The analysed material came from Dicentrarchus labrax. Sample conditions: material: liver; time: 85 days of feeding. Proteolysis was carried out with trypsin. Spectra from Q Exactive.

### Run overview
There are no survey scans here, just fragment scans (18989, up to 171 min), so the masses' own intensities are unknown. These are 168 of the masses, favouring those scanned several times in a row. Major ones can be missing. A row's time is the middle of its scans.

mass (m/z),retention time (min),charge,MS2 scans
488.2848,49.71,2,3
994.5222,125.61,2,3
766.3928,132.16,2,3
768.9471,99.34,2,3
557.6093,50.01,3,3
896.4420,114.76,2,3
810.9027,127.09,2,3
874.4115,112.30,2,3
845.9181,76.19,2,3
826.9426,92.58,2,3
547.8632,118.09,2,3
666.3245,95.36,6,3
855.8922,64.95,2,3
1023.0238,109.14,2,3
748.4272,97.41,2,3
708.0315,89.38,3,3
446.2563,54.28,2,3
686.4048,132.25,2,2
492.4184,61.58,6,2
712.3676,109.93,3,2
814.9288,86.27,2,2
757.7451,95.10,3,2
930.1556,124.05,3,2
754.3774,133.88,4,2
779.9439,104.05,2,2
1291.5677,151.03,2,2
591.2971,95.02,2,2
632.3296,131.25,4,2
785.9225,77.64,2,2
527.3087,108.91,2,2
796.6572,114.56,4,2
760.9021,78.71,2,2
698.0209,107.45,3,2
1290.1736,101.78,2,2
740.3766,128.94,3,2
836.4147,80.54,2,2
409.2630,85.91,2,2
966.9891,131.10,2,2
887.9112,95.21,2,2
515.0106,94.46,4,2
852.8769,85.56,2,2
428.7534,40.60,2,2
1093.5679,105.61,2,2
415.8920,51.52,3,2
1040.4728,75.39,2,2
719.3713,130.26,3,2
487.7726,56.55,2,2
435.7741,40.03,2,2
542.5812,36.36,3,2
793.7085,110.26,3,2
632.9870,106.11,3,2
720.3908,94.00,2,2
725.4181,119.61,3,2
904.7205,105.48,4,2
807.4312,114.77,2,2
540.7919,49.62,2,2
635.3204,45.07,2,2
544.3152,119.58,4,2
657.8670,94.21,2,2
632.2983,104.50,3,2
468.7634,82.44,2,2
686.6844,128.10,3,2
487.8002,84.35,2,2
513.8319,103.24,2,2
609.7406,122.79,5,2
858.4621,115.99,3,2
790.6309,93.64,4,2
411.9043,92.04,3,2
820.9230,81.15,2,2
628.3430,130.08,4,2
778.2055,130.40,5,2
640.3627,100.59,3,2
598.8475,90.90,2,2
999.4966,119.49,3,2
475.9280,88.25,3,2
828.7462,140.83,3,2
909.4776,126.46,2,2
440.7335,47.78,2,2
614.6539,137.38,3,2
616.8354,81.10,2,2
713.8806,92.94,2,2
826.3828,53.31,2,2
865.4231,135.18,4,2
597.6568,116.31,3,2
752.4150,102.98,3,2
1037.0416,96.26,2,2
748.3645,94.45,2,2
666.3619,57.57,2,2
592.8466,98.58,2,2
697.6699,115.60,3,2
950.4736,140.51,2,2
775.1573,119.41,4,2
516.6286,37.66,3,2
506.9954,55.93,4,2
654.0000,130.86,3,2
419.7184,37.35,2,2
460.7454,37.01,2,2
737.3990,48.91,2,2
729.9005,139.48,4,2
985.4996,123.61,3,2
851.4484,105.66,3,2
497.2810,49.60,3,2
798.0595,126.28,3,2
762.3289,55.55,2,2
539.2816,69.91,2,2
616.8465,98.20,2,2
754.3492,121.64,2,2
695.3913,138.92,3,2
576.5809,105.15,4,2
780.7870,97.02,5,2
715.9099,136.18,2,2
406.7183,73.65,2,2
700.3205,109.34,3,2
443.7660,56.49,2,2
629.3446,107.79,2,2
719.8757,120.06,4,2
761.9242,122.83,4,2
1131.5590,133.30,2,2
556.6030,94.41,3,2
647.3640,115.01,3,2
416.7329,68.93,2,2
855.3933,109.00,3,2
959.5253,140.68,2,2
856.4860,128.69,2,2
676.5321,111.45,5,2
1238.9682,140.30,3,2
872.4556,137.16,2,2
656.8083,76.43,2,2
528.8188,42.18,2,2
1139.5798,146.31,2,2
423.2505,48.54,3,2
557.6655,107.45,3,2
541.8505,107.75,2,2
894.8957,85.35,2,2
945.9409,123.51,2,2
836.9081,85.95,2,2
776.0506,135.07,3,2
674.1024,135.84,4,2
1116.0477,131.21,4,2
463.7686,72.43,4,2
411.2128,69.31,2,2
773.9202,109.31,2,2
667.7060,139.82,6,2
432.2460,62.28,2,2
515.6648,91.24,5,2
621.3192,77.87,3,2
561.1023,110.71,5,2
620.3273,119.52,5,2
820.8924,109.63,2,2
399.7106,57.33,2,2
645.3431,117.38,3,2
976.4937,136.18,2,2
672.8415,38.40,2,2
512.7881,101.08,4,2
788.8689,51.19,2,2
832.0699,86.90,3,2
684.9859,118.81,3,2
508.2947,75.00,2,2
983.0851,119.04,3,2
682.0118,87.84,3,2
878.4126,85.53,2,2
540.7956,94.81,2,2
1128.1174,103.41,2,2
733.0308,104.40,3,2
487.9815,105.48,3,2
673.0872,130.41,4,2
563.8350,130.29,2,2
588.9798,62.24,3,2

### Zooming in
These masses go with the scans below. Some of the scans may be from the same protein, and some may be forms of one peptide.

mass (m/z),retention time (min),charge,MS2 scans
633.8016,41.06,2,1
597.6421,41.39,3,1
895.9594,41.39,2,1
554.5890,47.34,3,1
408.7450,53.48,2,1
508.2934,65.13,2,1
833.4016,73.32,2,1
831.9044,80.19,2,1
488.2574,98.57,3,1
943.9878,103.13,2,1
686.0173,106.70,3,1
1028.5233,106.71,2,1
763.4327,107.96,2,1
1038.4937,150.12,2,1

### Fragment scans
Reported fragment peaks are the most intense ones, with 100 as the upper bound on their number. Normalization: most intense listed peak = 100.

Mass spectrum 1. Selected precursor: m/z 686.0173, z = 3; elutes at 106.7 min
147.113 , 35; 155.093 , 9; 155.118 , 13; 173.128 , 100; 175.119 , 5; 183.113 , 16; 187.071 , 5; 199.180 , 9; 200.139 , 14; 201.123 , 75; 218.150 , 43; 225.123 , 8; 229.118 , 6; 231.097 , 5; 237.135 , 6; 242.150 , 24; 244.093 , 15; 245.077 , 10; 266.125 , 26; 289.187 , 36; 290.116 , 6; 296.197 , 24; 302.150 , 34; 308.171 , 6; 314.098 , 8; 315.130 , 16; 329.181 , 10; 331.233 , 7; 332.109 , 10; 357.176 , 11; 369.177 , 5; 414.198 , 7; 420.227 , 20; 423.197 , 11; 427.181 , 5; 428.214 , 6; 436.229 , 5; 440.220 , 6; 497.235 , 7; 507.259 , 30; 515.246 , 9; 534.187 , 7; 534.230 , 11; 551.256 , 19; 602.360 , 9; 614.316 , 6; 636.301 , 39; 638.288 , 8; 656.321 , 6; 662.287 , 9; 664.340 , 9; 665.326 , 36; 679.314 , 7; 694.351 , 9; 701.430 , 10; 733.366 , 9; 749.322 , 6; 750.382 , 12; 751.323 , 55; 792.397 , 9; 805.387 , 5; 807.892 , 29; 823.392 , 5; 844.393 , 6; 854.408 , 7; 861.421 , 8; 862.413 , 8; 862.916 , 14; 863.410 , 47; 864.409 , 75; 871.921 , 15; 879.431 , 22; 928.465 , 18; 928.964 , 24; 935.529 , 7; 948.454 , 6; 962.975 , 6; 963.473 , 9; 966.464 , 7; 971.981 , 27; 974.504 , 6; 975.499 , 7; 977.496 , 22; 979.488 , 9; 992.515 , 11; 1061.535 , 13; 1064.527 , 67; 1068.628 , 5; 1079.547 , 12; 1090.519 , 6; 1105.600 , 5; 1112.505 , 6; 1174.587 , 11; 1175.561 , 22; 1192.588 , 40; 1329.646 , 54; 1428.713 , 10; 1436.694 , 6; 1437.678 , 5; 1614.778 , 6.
Suggested sequence: LSLQDAVHQSIIDESMAAK
Estimated probability: 99%
Protein: Desmoplakin a (LOC127373778, A0A8C4HWH1)
Identified fragments: y1 (147.113); y2 (218.150); y3 (289.187); y4 (420.227); y5 (507.259); y6 (636.301); y7 (751.323); y8 (864.409); y9 (977.496); y10 (1064.527); y11 (1192.588); y12 (1329.646); y12++ (665.326); y13 (1428.713); y14++ (750.382); y15 (1614.778); y15++ (807.892); y16++ (871.921); y17++ (928.465); y18++ (971.981); b2 (201.123); b9 (992.515); b10 (1079.547); y2-H2O (200.139); y11-H2O (1174.587); y11-NH3 (1175.561); y12-H2O++ (656.321); y16-H2O++ (862.916); y16-NH3++ (863.410); y18-H2O++ (962.975); y18-NH3++ (963.473); b2-H2O (183.113); b3-H2O (296.197); b9-H2O (974.504); b10-H2O (1061.535); a2 (173.128); internal-DA (187.071); internal-ID (229.118); internal-VH (237.135); internal-LQ (242.150); internal-QD (244.093); internal-DE (245.077); internal-HQ (266.125); internal-SMA (290.116); internal-AVH (308.171); internal-DES-H2O (314.098); internal-QDA (315.130); internal-SLQ (329.181); internal-DES (332.109); internal-LQD (357.176); internal-QDAV (414.198); internal-DAVH (423.197); internal-LQDA (428.214); internal-AVHQ (436.229); y17++ isotope (928.964)

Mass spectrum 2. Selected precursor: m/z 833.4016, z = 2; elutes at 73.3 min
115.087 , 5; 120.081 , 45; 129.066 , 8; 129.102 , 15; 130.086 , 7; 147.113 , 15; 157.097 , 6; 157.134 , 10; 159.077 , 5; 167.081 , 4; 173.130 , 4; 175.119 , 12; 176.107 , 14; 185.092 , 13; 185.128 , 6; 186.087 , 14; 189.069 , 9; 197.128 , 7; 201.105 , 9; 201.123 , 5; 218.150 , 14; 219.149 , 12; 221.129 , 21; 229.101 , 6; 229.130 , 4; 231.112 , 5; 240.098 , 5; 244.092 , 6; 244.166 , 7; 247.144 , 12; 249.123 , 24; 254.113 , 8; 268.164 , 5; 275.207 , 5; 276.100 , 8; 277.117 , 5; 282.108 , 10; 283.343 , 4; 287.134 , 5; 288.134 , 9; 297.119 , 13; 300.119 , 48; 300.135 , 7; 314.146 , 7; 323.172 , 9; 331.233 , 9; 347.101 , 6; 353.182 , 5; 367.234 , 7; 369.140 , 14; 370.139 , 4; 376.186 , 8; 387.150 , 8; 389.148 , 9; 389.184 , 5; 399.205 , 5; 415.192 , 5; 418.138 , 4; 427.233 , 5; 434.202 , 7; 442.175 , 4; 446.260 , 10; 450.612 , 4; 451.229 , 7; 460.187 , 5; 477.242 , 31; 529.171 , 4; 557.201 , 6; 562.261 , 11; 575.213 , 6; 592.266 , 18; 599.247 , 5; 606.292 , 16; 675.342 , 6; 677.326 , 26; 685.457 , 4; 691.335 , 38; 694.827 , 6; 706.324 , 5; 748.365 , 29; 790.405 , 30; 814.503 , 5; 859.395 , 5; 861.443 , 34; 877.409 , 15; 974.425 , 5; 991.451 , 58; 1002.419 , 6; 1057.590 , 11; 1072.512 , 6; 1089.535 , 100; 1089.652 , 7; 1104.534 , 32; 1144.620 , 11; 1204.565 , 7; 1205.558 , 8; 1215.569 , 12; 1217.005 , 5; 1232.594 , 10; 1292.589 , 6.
Suggested sequence: FTGQQINEAAC[+57.0215]DLAK
Estimated probability: 99%
Protein: Betaine-homocysteine methyltransferase (A0A8C4DC83)
Identified fragments: y1 (147.113); y2 (218.150); y3 (331.233); y4 (446.260); y5 (606.292); y6 (677.326); y7 (748.365); y8 (877.409); y9 (991.451); y10 (1104.534); y11 (1232.594); b2 (249.123); b4 (434.202); b5 (562.261); b6 (675.342); y1-H2O (129.102); y1-NH3 (130.086); y2-NH3 (201.123); y8-H2O (859.395); y9-NH3 (974.425); y11-NH3 (1215.569); b2-H2O (231.112); b3-H2O (288.134); a2 (221.129); internal-TGQ (287.134); internal-GQQ (314.146); internal-AC[+57.0215]D (347.101); internal-C[+57.0215]DL (389.148); internal-TGQQ (415.192); internal-AAC[+57.0215]D (418.138); internal-GQQI (427.233); imm F (120.081)
Apparently also in the isolation window: MGSPSDPMAVVDSNTR, 2+, precursor 832.37. Ions: y1 (175.119); b2 (189.069); b3 (276.100); b5 (460.187); y4 (477.242); b6 (575.213); y5 (592.266); y6 (691.335); y7 (790.405); y8 (861.443); y10 (1089.535); y11 (1204.565)

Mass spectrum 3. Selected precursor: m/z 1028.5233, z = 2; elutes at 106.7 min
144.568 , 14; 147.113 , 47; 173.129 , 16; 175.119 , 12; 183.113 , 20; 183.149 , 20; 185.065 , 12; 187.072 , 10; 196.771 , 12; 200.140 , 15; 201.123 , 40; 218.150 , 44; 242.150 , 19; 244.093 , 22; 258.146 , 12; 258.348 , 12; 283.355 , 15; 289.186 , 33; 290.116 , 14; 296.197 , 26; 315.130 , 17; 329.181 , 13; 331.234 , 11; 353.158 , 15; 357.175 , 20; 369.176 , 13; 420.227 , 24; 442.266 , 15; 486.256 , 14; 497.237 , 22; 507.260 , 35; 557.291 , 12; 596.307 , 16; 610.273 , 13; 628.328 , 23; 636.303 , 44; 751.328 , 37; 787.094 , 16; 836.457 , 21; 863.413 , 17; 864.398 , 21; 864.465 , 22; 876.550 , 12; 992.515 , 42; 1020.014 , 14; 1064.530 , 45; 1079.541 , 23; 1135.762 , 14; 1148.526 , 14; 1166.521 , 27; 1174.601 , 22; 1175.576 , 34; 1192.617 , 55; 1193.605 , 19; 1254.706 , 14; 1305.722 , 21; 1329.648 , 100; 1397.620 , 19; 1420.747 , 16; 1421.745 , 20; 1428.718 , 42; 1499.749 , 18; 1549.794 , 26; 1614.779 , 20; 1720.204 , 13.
The same neutral mass as scan 1, in a different charge state and at about the same time. The peaks in common include that scan's y4, y5, y6, y7, y10, y12, y13 and y15.
Suggested sequence: LSLQDAVHQSIIDESMAAK
Estimated probability: 99%
Protein: Desmoplakin a (LOC127373778, A0A8C4HWH1)
Identified fragments: y1 (147.113); y2 (218.150); y3 (289.186); y4 (420.227); y5 (507.260); y6 (636.303); y7 (751.328); y10 (1064.530); y12 (1329.648); y13 (1428.718); y14 (1499.749); y15 (1614.779); b2 (201.123); b4 (442.266); b5 (557.291); b6 (628.328); b8 (864.465); b9 (992.515); b10 (1079.541); b11 (1192.617); b12 (1305.722); b13 (1420.747); b14 (1549.794); y2-H2O (200.140); y16-NH3++ (863.413); b2-H2O (183.113); b3-H2O (296.197); a2 (173.129); a8 (836.457); prec-NH3++ (1020.014); internal-DA (187.072); internal-LQ (242.150); internal-QD (244.093); internal-SMA (290.116); internal-QDA (315.130); internal-SLQ (329.181); internal-HQS (353.158); internal-LQD (357.175); b13 isotope (1421.745)

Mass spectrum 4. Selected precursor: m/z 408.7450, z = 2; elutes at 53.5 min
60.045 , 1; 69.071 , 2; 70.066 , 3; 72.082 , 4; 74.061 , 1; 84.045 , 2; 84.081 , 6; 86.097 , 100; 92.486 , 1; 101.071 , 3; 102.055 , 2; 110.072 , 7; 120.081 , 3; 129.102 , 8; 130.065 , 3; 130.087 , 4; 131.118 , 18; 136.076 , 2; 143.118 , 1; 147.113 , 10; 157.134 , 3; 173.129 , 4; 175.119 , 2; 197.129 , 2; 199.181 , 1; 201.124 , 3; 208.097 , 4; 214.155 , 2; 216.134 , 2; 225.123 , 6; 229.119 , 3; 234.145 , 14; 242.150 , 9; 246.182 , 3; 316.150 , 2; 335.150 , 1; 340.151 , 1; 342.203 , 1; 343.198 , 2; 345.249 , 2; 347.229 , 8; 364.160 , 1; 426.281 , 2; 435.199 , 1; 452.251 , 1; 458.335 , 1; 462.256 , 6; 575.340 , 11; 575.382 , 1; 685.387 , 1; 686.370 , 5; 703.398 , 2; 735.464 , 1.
Suggested sequence: LQLDLSK
Estimated probability: 99%
Protein: Lamin A/C (LOC127367327, A0A8C4EMZ1)
Identified fragments: y1 (147.113); y2 (234.145); y3 (347.229); y4 (462.256); y5 (575.340); y6 (703.398); b2 (242.150); y1-H2O (129.102); y1-NH3 (130.087); y2-H2O (216.134); y6-H2O (685.387); y6-NH3 (686.370); y6-H2O++ (343.198); b2-NH3 (225.123); b4-H2O (452.251); a2 (214.155); internal-LS-CO (173.129); internal-LS (201.124); internal-LD (229.119); internal-DLS (316.150); internal-LDL (342.203); imm S (60.045); imm Q-NH3 (84.045); imm K-NH3 (84.081); imm L/I (86.097); imm Q (101.071)

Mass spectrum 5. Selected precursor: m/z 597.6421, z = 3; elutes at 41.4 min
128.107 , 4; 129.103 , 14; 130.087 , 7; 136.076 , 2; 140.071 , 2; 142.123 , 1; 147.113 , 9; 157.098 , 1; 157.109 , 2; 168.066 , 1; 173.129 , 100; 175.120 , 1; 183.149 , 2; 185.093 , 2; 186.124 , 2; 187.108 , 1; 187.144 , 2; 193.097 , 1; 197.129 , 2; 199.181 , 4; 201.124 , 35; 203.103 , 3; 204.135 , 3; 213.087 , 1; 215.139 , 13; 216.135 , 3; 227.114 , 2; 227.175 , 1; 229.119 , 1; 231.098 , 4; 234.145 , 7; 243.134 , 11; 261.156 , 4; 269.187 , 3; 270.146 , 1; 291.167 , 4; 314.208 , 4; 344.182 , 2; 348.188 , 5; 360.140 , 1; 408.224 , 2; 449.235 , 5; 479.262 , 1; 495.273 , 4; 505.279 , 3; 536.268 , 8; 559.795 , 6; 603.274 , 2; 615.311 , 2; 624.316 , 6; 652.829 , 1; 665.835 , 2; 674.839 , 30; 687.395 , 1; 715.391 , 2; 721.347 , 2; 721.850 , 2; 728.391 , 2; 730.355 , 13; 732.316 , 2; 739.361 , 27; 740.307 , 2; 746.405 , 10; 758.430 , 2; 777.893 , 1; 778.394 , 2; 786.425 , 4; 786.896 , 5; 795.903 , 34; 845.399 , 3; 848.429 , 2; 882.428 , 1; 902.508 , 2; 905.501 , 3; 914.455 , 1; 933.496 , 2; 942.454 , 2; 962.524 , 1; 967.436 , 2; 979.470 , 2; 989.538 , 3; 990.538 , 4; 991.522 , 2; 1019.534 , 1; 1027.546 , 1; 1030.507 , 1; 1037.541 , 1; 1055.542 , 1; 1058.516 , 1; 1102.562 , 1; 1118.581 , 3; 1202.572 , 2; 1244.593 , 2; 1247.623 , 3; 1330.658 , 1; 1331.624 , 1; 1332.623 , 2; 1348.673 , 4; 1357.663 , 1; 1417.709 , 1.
Suggested sequence: SLLETEESRPISTGGSK
Estimated probability: 99%
Protein: Keratin 93 (krt94, A0A8C4ILG3) (or a close relative)
Identified fragments: y1 (147.113); y2 (234.145); y3 (291.167); y4 (348.188); y5 (449.235); y6 (536.268); y8 (746.405); y9 (902.508); y10 (989.538); y10++ (495.273); y11 (1118.581); y11++ (559.795); y12 (1247.623); y12++ (624.316); y13 (1348.673); y13++ (674.839); y14++ (739.361); y15++ (795.903); b2 (201.124); b3 (314.208); y1-H2O (129.103); y1-NH3 (130.087); y2-H2O (216.135); y8-H2O (728.391); y12-H2O++ (615.311); y13-H2O (1330.658); y13-H2O++ (665.835); y14-H2O++ (730.355); y15-H2O++ (786.896); a2 (173.129); internal-LL-CO (199.181); internal-ET-CO (203.103); internal-ET-H2O (213.087); internal-LE-CO (215.139); internal-LL (227.175); internal-ET (231.098); internal-LE (243.134); internal-LET (344.182); internal-ETE (360.140); y10 isotope (990.538)

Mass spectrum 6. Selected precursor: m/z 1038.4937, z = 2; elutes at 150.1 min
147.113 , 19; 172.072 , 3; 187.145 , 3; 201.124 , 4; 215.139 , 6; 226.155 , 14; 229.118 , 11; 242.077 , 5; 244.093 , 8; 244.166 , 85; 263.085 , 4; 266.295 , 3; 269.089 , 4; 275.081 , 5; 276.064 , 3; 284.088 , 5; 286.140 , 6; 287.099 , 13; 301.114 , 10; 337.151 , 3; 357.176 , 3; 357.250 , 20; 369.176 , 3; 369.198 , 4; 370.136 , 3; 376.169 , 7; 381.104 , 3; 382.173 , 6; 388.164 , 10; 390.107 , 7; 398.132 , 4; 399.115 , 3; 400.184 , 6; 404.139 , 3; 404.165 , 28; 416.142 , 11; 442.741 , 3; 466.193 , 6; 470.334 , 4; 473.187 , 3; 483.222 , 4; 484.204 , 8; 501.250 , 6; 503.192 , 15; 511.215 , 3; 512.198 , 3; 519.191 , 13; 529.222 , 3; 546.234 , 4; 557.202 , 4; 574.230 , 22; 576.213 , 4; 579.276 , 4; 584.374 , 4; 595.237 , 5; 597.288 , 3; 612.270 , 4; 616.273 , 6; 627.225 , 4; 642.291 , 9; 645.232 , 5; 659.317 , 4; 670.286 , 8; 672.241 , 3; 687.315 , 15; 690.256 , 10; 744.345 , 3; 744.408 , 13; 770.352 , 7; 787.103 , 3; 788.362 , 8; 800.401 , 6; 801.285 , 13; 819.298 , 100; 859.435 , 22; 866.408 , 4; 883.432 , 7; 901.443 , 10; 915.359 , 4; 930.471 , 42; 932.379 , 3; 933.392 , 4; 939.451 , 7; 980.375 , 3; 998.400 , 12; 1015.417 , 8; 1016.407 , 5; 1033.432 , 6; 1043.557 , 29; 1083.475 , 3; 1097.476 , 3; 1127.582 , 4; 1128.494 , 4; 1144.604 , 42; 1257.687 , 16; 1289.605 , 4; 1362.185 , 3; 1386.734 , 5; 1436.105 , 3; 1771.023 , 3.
Suggested sequence: C[+39.9949]FLDGNELTLADC[+57.0215]NLLPK
Estimated probability: 70%
Protein: Chloride intracellular channel protein (clic5b, A0A8P4KMX3), if the peptide is right
Identified fragments: y1 (147.113); y2 (244.166); y3 (357.250); y4 (470.334); y5 (584.374); y6 (744.408); y7 (859.435); y8 (930.471); y9 (1043.557); y10 (1144.604); y11 (1257.687); y12 (1386.734); b3 (404.165); b4 (519.191); b5 (576.213); b6 (690.256); b7 (819.298); b8 (932.379); b9 (1033.432); y2-H2O (226.155); y10-NH3 (1127.582); b6-H2O (672.241); b7-H2O (801.285); b8-NH3 (915.359); b9-H2O (1015.417); b9-NH3 (1016.407); b10-H2O (1128.494); a2 (263.085); a3 (376.169); internal-GN (172.072); internal-LT-CO (187.145); internal-LD-CO (201.124); internal-LT (215.139); internal-LD (229.118); internal-NE (244.093); internal-C[+57.0215]N (275.081); internal-DC[+57.0215] (276.064); internal-LDG (286.140); internal-DGN (287.099); internal-GNE (301.114); internal-NEL (357.176); internal-C[+57.0215]NL (388.164); internal-DC[+57.0215]N (390.107); internal-LDGN (400.184); internal-DGNE (416.142); internal-C[+57.0215]NLL (501.250); internal-DC[+57.0215]NL (503.192)

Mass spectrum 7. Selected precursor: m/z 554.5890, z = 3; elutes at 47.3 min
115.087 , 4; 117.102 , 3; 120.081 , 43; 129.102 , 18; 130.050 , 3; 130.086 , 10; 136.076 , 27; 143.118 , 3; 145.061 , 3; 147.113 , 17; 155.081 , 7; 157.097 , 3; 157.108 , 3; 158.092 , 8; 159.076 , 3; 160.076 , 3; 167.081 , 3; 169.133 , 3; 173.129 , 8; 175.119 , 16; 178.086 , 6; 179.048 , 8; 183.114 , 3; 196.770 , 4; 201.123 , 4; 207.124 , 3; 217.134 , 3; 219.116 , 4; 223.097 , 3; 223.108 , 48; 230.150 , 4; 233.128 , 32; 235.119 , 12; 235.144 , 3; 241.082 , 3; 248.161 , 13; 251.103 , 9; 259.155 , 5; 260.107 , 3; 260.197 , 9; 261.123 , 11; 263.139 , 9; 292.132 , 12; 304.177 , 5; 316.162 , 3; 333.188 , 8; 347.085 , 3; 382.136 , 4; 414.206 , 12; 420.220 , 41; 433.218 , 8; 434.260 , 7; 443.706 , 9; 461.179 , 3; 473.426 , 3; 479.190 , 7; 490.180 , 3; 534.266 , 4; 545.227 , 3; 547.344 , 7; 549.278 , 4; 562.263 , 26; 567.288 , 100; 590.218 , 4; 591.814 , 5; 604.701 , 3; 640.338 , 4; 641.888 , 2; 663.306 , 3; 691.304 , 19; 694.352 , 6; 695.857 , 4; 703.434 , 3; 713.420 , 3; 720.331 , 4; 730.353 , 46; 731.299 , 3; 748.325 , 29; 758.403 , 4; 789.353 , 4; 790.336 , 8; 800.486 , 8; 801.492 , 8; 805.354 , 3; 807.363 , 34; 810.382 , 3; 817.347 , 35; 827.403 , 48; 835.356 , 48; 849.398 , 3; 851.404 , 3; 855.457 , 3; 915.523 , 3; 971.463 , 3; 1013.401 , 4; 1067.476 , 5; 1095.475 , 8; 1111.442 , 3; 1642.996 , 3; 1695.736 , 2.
Suggested sequence: RFEEEGSPYFSSAR
Estimated probability: 99%
Protein: Methylcrotonoyl-CoA carboxylase beta chain, mitochondrial (mccc2, A0A8C4H512)
Identified fragments: y1 (175.119); y3 (333.188); y4 (420.220); y5 (567.288); y6 (730.353); y7 (827.403); y7++ (414.206); y9 (971.463); b2 (304.177); b3 (433.218); b4 (562.263); b5 (691.304); b6 (748.325); b7 (835.356); b9 (1095.475); y1-H2O (157.108); y1-NH3 (158.092); y3-NH3 (316.162); y5-H2O (549.278); y7-NH3 (810.382); b6-NH3 (731.299); b7-H2O (817.347); a4 (534.266); a5 (663.306); a6 (720.331); a7 (807.363); a9 (1067.476); internal-GS (145.061); internal-SA (159.076); internal-PY-CO (233.128); internal-PY (261.123); imm F (120.081); imm Y (136.076)

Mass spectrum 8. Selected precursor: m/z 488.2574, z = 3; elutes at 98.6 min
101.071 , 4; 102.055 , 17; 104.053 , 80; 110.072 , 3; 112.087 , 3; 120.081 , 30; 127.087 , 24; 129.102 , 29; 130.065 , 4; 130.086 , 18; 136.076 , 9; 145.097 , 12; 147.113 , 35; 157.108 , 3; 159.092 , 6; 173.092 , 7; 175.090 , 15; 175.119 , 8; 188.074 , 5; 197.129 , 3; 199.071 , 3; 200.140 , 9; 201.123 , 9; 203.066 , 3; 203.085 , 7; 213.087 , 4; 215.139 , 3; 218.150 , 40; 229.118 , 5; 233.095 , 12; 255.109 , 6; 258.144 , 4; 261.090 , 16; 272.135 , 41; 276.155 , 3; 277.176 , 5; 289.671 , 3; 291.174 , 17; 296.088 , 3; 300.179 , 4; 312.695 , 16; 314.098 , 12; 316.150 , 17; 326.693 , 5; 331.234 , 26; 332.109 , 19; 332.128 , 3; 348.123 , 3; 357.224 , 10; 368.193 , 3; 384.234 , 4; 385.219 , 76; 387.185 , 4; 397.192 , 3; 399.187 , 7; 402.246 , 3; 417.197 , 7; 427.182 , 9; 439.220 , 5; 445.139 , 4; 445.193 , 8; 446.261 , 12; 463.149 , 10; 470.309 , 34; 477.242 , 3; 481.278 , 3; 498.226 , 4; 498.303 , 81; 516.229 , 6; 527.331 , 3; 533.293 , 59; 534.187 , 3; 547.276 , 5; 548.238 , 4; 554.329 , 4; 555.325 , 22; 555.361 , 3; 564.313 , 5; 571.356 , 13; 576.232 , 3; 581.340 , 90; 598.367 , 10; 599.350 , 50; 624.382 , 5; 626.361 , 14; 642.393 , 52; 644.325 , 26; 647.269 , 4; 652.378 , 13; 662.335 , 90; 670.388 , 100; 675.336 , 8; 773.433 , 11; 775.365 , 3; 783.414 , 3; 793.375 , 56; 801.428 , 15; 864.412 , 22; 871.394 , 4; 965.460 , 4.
Suggested sequence: RDLLTAMESDLAK
Estimated probability: 99%
Protein: Desmoplakin a (LOC127373778, A0A8C4HWH1)
Identified fragments: y1 (147.113); y2 (218.150); y3 (331.234); y4 (446.261); y5 (533.293); y6 (662.335); y7 (793.375); y7++ (397.192); y8 (864.412); y9 (965.460); b2 (272.135); b3 (385.219); b4 (498.303); b5 (599.350); b5++ (300.179); b6 (670.388); b7 (801.428); y1-H2O (129.102); y1-NH3 (130.086); y2-H2O (200.140); y2-NH3 (201.123); y5-H2O++ (258.144); y6-H2O (644.325); y7-H2O (775.365); b2-NH3 (255.109); b3-NH3 (368.193); b4-NH3 (481.278); b5-H2O (581.340); b5-H2O++ (291.174); b6-H2O (652.378); b6-H2O++ (326.693); b7-H2O (783.414); a3 (357.224); a4 (470.309); a5 (571.356); a6 (642.393); a7 (773.433); internal-TA-CO (145.097); internal-TA (173.092); internal-AM-CO (175.090); internal-LT-H2O (197.129); internal-SD (203.066); internal-AM (203.085); internal-LT (215.139); internal-DL (229.118); internal-ME-CO (233.095); internal-ME (261.090); internal-ESD-H2O (314.098); internal-SDL (316.150); internal-ESD (332.109); internal-AME (332.128); internal-MES (348.123); internal-SDLA (387.185); internal-ESDL (445.193); internal-MESD (463.149); imm E (102.055); imm M (104.053); imm R-NH3 (112.087)

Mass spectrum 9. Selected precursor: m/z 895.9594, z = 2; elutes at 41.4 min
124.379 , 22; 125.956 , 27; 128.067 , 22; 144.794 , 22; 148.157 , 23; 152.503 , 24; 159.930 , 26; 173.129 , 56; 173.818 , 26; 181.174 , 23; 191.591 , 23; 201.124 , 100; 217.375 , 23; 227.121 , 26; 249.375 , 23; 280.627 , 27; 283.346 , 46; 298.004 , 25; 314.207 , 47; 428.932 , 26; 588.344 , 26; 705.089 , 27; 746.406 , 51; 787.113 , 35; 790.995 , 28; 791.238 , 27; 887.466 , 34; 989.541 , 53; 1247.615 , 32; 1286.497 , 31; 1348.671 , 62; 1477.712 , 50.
The same neutral mass as scan 5, at another charge and at about the same time. Shared peaks include that scan's b2, b3, y8, y10, y12 and y13.
Suggested sequence: SLLETEESRPISTGGSK
Estimated probability: 90%
Protein: Keratin 93 (krt94, A0A8C4ILG3) (or a close relative)
Identified fragments: y8 (746.406); y10 (989.541); y12 (1247.615); y13 (1348.671); y14 (1477.712); b2 (201.124); b3 (314.207); a2 (173.129)

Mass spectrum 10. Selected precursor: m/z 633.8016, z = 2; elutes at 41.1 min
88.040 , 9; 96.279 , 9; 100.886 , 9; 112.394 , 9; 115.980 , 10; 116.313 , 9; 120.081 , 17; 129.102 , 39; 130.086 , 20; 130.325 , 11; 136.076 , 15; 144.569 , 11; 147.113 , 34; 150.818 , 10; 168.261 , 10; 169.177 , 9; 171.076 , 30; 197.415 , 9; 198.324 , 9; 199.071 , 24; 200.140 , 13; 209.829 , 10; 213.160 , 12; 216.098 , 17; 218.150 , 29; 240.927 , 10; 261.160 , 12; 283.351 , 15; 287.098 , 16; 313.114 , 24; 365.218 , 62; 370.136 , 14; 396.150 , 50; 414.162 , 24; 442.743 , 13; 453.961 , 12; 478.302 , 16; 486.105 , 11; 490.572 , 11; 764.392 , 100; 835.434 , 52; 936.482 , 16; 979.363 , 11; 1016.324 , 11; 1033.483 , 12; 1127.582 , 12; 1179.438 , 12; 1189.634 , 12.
Suggested sequence: ESNTAGNDIFAK
Estimated probability: 99%
Protein: Chloride intracellular channel protein (clic5b, A0A8P4KMX3)
Identified fragments: y1 (147.113); y2 (218.150); y3 (365.218); y4 (478.302); y7 (764.392); y8 (835.434); y9 (936.482); y1-H2O (129.102); y1-NH3 (130.086); y2-H2O (200.140); b2-H2O (199.071); b3-H2O (313.114); b4-H2O (414.162); internal-NT (216.098); internal-IF (261.160); internal-GND (287.098); imm D (88.040); imm F (120.081)

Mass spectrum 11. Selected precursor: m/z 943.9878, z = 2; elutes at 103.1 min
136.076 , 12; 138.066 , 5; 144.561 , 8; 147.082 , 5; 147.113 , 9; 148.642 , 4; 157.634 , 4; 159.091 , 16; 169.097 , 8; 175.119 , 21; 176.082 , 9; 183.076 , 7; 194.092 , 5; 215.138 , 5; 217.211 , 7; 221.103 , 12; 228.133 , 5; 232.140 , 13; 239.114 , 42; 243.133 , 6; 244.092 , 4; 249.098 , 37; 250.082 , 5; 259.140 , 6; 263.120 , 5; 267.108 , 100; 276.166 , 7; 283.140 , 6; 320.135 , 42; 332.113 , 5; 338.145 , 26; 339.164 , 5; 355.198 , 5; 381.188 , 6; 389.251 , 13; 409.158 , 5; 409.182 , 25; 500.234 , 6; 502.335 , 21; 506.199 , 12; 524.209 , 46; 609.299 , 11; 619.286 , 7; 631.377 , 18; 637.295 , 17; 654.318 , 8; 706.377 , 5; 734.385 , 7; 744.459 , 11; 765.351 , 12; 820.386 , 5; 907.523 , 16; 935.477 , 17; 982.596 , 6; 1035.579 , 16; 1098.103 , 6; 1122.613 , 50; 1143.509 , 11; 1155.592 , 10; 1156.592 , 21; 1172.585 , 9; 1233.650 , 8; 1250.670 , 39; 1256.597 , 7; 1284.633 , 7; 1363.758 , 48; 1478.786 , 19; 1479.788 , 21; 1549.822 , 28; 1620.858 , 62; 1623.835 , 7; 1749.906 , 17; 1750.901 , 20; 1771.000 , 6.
Suggested sequence: HEAADLQSQYIELLTR
Estimated probability: 99%
Protein: Desmoplakin a (LOC127373778, A0A8C4HWH1)
Identified fragments: y1 (175.119); y2 (276.166); y3 (389.251); y4 (502.335); y5 (631.377); y6 (744.459); y7 (907.523); y8 (1035.579); y9 (1122.613); y10 (1250.670); y11 (1363.758); y12 (1478.786); y13 (1549.822); y14 (1620.858); y15 (1749.906); b2 (267.108); b3 (338.145); b4 (409.182); b5 (524.209); b6 (637.295); b7 (765.351); b10 (1143.509); b11 (1256.597); y2-NH3 (259.140); y10-NH3 (1233.650); b2-H2O (249.098); b3-H2O (320.135); b5-H2O (506.199); b6-H2O (619.286); a2 (239.114); a4 (381.188); a6 (609.299); prec-NH3++ (935.477); internal-LT (215.138); internal-IE (243.133); imm Y (136.076); y12 isotope (1479.788); y15 isotope (1750.901)

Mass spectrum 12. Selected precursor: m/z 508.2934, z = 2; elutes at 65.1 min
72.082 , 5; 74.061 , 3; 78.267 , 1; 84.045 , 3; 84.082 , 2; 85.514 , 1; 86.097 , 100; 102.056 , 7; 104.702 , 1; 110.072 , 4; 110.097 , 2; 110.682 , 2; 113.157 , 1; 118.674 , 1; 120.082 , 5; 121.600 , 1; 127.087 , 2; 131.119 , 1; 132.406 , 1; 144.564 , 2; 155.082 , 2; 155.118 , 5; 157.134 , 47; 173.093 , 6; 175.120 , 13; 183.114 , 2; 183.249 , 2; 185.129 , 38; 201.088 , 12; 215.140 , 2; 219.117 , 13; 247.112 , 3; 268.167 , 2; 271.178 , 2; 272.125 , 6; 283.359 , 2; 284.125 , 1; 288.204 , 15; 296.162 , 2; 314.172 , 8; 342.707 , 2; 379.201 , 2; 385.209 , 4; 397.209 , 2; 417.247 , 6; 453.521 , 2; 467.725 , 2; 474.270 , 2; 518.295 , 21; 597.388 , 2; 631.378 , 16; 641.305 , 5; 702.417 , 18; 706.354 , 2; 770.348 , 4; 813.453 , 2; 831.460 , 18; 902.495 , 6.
Suggested sequence: LAEALTELR
Estimated probability: 99%
Protein: Lamin A/C (LOC127367327, A0A8C4EMZ1)
Identified fragments: y1 (175.120); y2 (288.204); y3 (417.247); y4 (518.295); y5 (631.378); y6 (702.417); y7 (831.460); y8 (902.495); b2 (185.129); b3 (314.172); b4 (385.209); y2-NH3 (271.178); y6-H2O++ (342.707); y7-H2O (813.453); b3-H2O (296.162); a2 (157.134); internal-AE-CO (173.093); internal-AE (201.088); internal-LT (215.140); internal-AEA (272.125); imm T (74.061); imm E-H2O (84.045); imm L/I (86.097); imm E (102.056)

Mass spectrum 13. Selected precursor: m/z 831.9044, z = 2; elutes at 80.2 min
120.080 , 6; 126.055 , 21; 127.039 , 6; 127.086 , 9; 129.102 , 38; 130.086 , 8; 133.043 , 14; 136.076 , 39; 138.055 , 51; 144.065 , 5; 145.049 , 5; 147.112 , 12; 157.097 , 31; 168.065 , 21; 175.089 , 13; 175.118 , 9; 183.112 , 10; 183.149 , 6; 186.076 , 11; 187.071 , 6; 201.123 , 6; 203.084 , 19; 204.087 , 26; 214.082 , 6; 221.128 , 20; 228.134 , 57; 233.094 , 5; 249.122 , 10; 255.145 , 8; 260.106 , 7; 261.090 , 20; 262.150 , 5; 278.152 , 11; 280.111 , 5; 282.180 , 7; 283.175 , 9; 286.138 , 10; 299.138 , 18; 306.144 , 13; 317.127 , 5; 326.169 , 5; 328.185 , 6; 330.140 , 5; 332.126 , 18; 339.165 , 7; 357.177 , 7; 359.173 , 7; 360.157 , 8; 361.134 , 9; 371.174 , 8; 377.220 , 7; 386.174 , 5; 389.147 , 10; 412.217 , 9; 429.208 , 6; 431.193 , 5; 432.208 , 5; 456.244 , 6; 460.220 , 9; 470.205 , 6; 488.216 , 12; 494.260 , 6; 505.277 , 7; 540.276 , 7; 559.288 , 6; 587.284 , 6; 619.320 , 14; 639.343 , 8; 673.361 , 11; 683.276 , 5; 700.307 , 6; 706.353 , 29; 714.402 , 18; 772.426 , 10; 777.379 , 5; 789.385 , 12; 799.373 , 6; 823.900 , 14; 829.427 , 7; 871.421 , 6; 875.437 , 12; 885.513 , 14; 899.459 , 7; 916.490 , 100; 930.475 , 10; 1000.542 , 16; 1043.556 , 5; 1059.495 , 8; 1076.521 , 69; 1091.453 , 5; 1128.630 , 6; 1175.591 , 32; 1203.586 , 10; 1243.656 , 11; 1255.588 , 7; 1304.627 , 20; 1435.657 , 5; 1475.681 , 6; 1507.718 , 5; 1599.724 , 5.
Suggested sequence: GVAMEVC[+57.0215]PISNQVMK
Estimated probability: 99%
Protein: adenosine deaminase (ada2a, A0A8P4G042)
Identified fragments: y1 (147.112); y2 (278.152); y3 (377.220); y4 (505.277); y5 (619.320); y6 (706.353); y8 (916.490); y9 (1076.521); y10 (1175.591); y11 (1304.627); y12 (1435.657); b2 (157.097); b3 (228.134); b4 (359.173); b5 (488.216); b6 (587.284); y1-NH3 (130.086); y8-NH3 (899.459); y9-NH3 (1059.495); b5-H2O (470.205); a2 (129.102); a5 (460.220); a6 (559.288); internal-SNQ (330.140); internal-AME (332.126); internal-MEV (360.157); internal-C[+57.0215]PI (371.174); internal-EVC[+57.0215] (389.147); internal-PISN (412.217); internal-SNQV (429.208); internal-VAME (431.193); internal-PISNQ (540.276); internal-PISNQV (639.343); imm C(cam) (133.043)

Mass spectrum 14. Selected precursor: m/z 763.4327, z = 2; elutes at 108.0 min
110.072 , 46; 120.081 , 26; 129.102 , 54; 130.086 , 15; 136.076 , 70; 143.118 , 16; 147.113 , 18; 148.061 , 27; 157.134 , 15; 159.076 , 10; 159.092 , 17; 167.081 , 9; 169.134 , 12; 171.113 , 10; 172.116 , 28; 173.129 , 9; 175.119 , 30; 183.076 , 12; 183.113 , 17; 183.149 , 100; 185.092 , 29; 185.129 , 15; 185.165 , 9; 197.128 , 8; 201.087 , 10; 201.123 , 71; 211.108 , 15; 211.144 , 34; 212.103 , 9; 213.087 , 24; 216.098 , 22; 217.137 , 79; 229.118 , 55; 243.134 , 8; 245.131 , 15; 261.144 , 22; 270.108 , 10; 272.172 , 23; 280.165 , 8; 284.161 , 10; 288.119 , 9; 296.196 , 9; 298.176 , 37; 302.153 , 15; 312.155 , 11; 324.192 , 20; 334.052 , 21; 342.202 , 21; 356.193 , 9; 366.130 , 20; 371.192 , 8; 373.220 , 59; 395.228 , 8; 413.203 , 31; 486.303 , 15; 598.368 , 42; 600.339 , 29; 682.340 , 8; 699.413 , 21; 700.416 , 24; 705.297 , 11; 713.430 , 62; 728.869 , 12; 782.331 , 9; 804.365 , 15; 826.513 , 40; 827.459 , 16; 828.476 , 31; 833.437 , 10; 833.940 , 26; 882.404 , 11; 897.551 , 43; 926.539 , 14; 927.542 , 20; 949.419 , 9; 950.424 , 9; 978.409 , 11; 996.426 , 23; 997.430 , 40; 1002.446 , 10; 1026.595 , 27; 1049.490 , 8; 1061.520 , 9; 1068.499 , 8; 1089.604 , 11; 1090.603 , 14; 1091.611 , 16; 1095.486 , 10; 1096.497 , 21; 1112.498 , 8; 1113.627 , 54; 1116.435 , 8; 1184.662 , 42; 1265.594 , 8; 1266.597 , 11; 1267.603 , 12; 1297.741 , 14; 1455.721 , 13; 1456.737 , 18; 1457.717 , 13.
Suggested sequence: EVLASEALLNIPTR
Estimated probability: 99%
Protein: CWF19-like protein 1 (cwf19l1, A0A8C4HAU5)
Identified fragments: y1 (175.119); y3 (373.220); y4 (486.303); y6 (713.430); y7 (826.513); y8 (897.551); y9 (1026.595); y10 (1113.627); y11 (1184.662); y12 (1297.741); b2 (229.118); b3 (342.202); y3-NH3 (356.193); b2-H2O (211.108); b3-H2O (324.192); b4-H2O (395.228); b7-H2O (682.340); a2 (201.123); internal-ASE-H2O (270.108); internal-ASE (288.119)

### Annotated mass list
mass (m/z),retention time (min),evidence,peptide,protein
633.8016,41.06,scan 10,ESNTAGNDIFAK,clic5b
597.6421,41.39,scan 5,SLLETEESRPISTGGSK,krt94 (or a close relative)
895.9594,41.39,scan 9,SLLETEESRPISTGGSK,krt94 (or a close relative)
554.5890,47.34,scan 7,RFEEEGSPYFSSAR,mccc2
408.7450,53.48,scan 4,LQLDLSK,Lamin A/C (A0A8C4EMZ1)
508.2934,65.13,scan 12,LAEALTELR,Lamin A/C (A0A8C4EMZ1)
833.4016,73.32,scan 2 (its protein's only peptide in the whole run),FTGQQINEAAC[+57.0215]DLAK,Betaine-homocysteine methyltransferase (A0A8C4DC83) (rests on one peptide)
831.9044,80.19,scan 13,GVAMEVC[+57.0215]PISNQVMK,ada2a
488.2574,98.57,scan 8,RDLLTAMESDLAK,Desmoplakin a (A0A8C4HWH1)
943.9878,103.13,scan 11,HEAADLQSQYIELLTR,Desmoplakin a (A0A8C4HWH1)
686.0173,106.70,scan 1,LSLQDAVHQSIIDESMAAK,Desmoplakin a (A0A8C4HWH1)
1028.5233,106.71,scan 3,LSLQDAVHQSIIDESMAAK,Desmoplakin a (A0A8C4HWH1)
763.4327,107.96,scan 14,EVLASEALLNIPTR,cwf19l1
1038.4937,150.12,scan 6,C[+39.9949]FLDGNELTLADC[+57.0215]NLLPK (uncertain),"clic5b, if the peptide is right"

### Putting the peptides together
- Scans 1, 3, 8 and 11: 3 peptides of Desmoplakin a (LOC127373778, A0A8C4HWH1). These scans cover residues 831-843, 1003-1018 and 2517-2535 of its 2716 residues.
- Scans 4 and 12: 2 peptides of Lamin A/C (LOC127367327, A0A8C4EMZ1). These scans cover residues 98-104 and 237-245 of its 654 residues.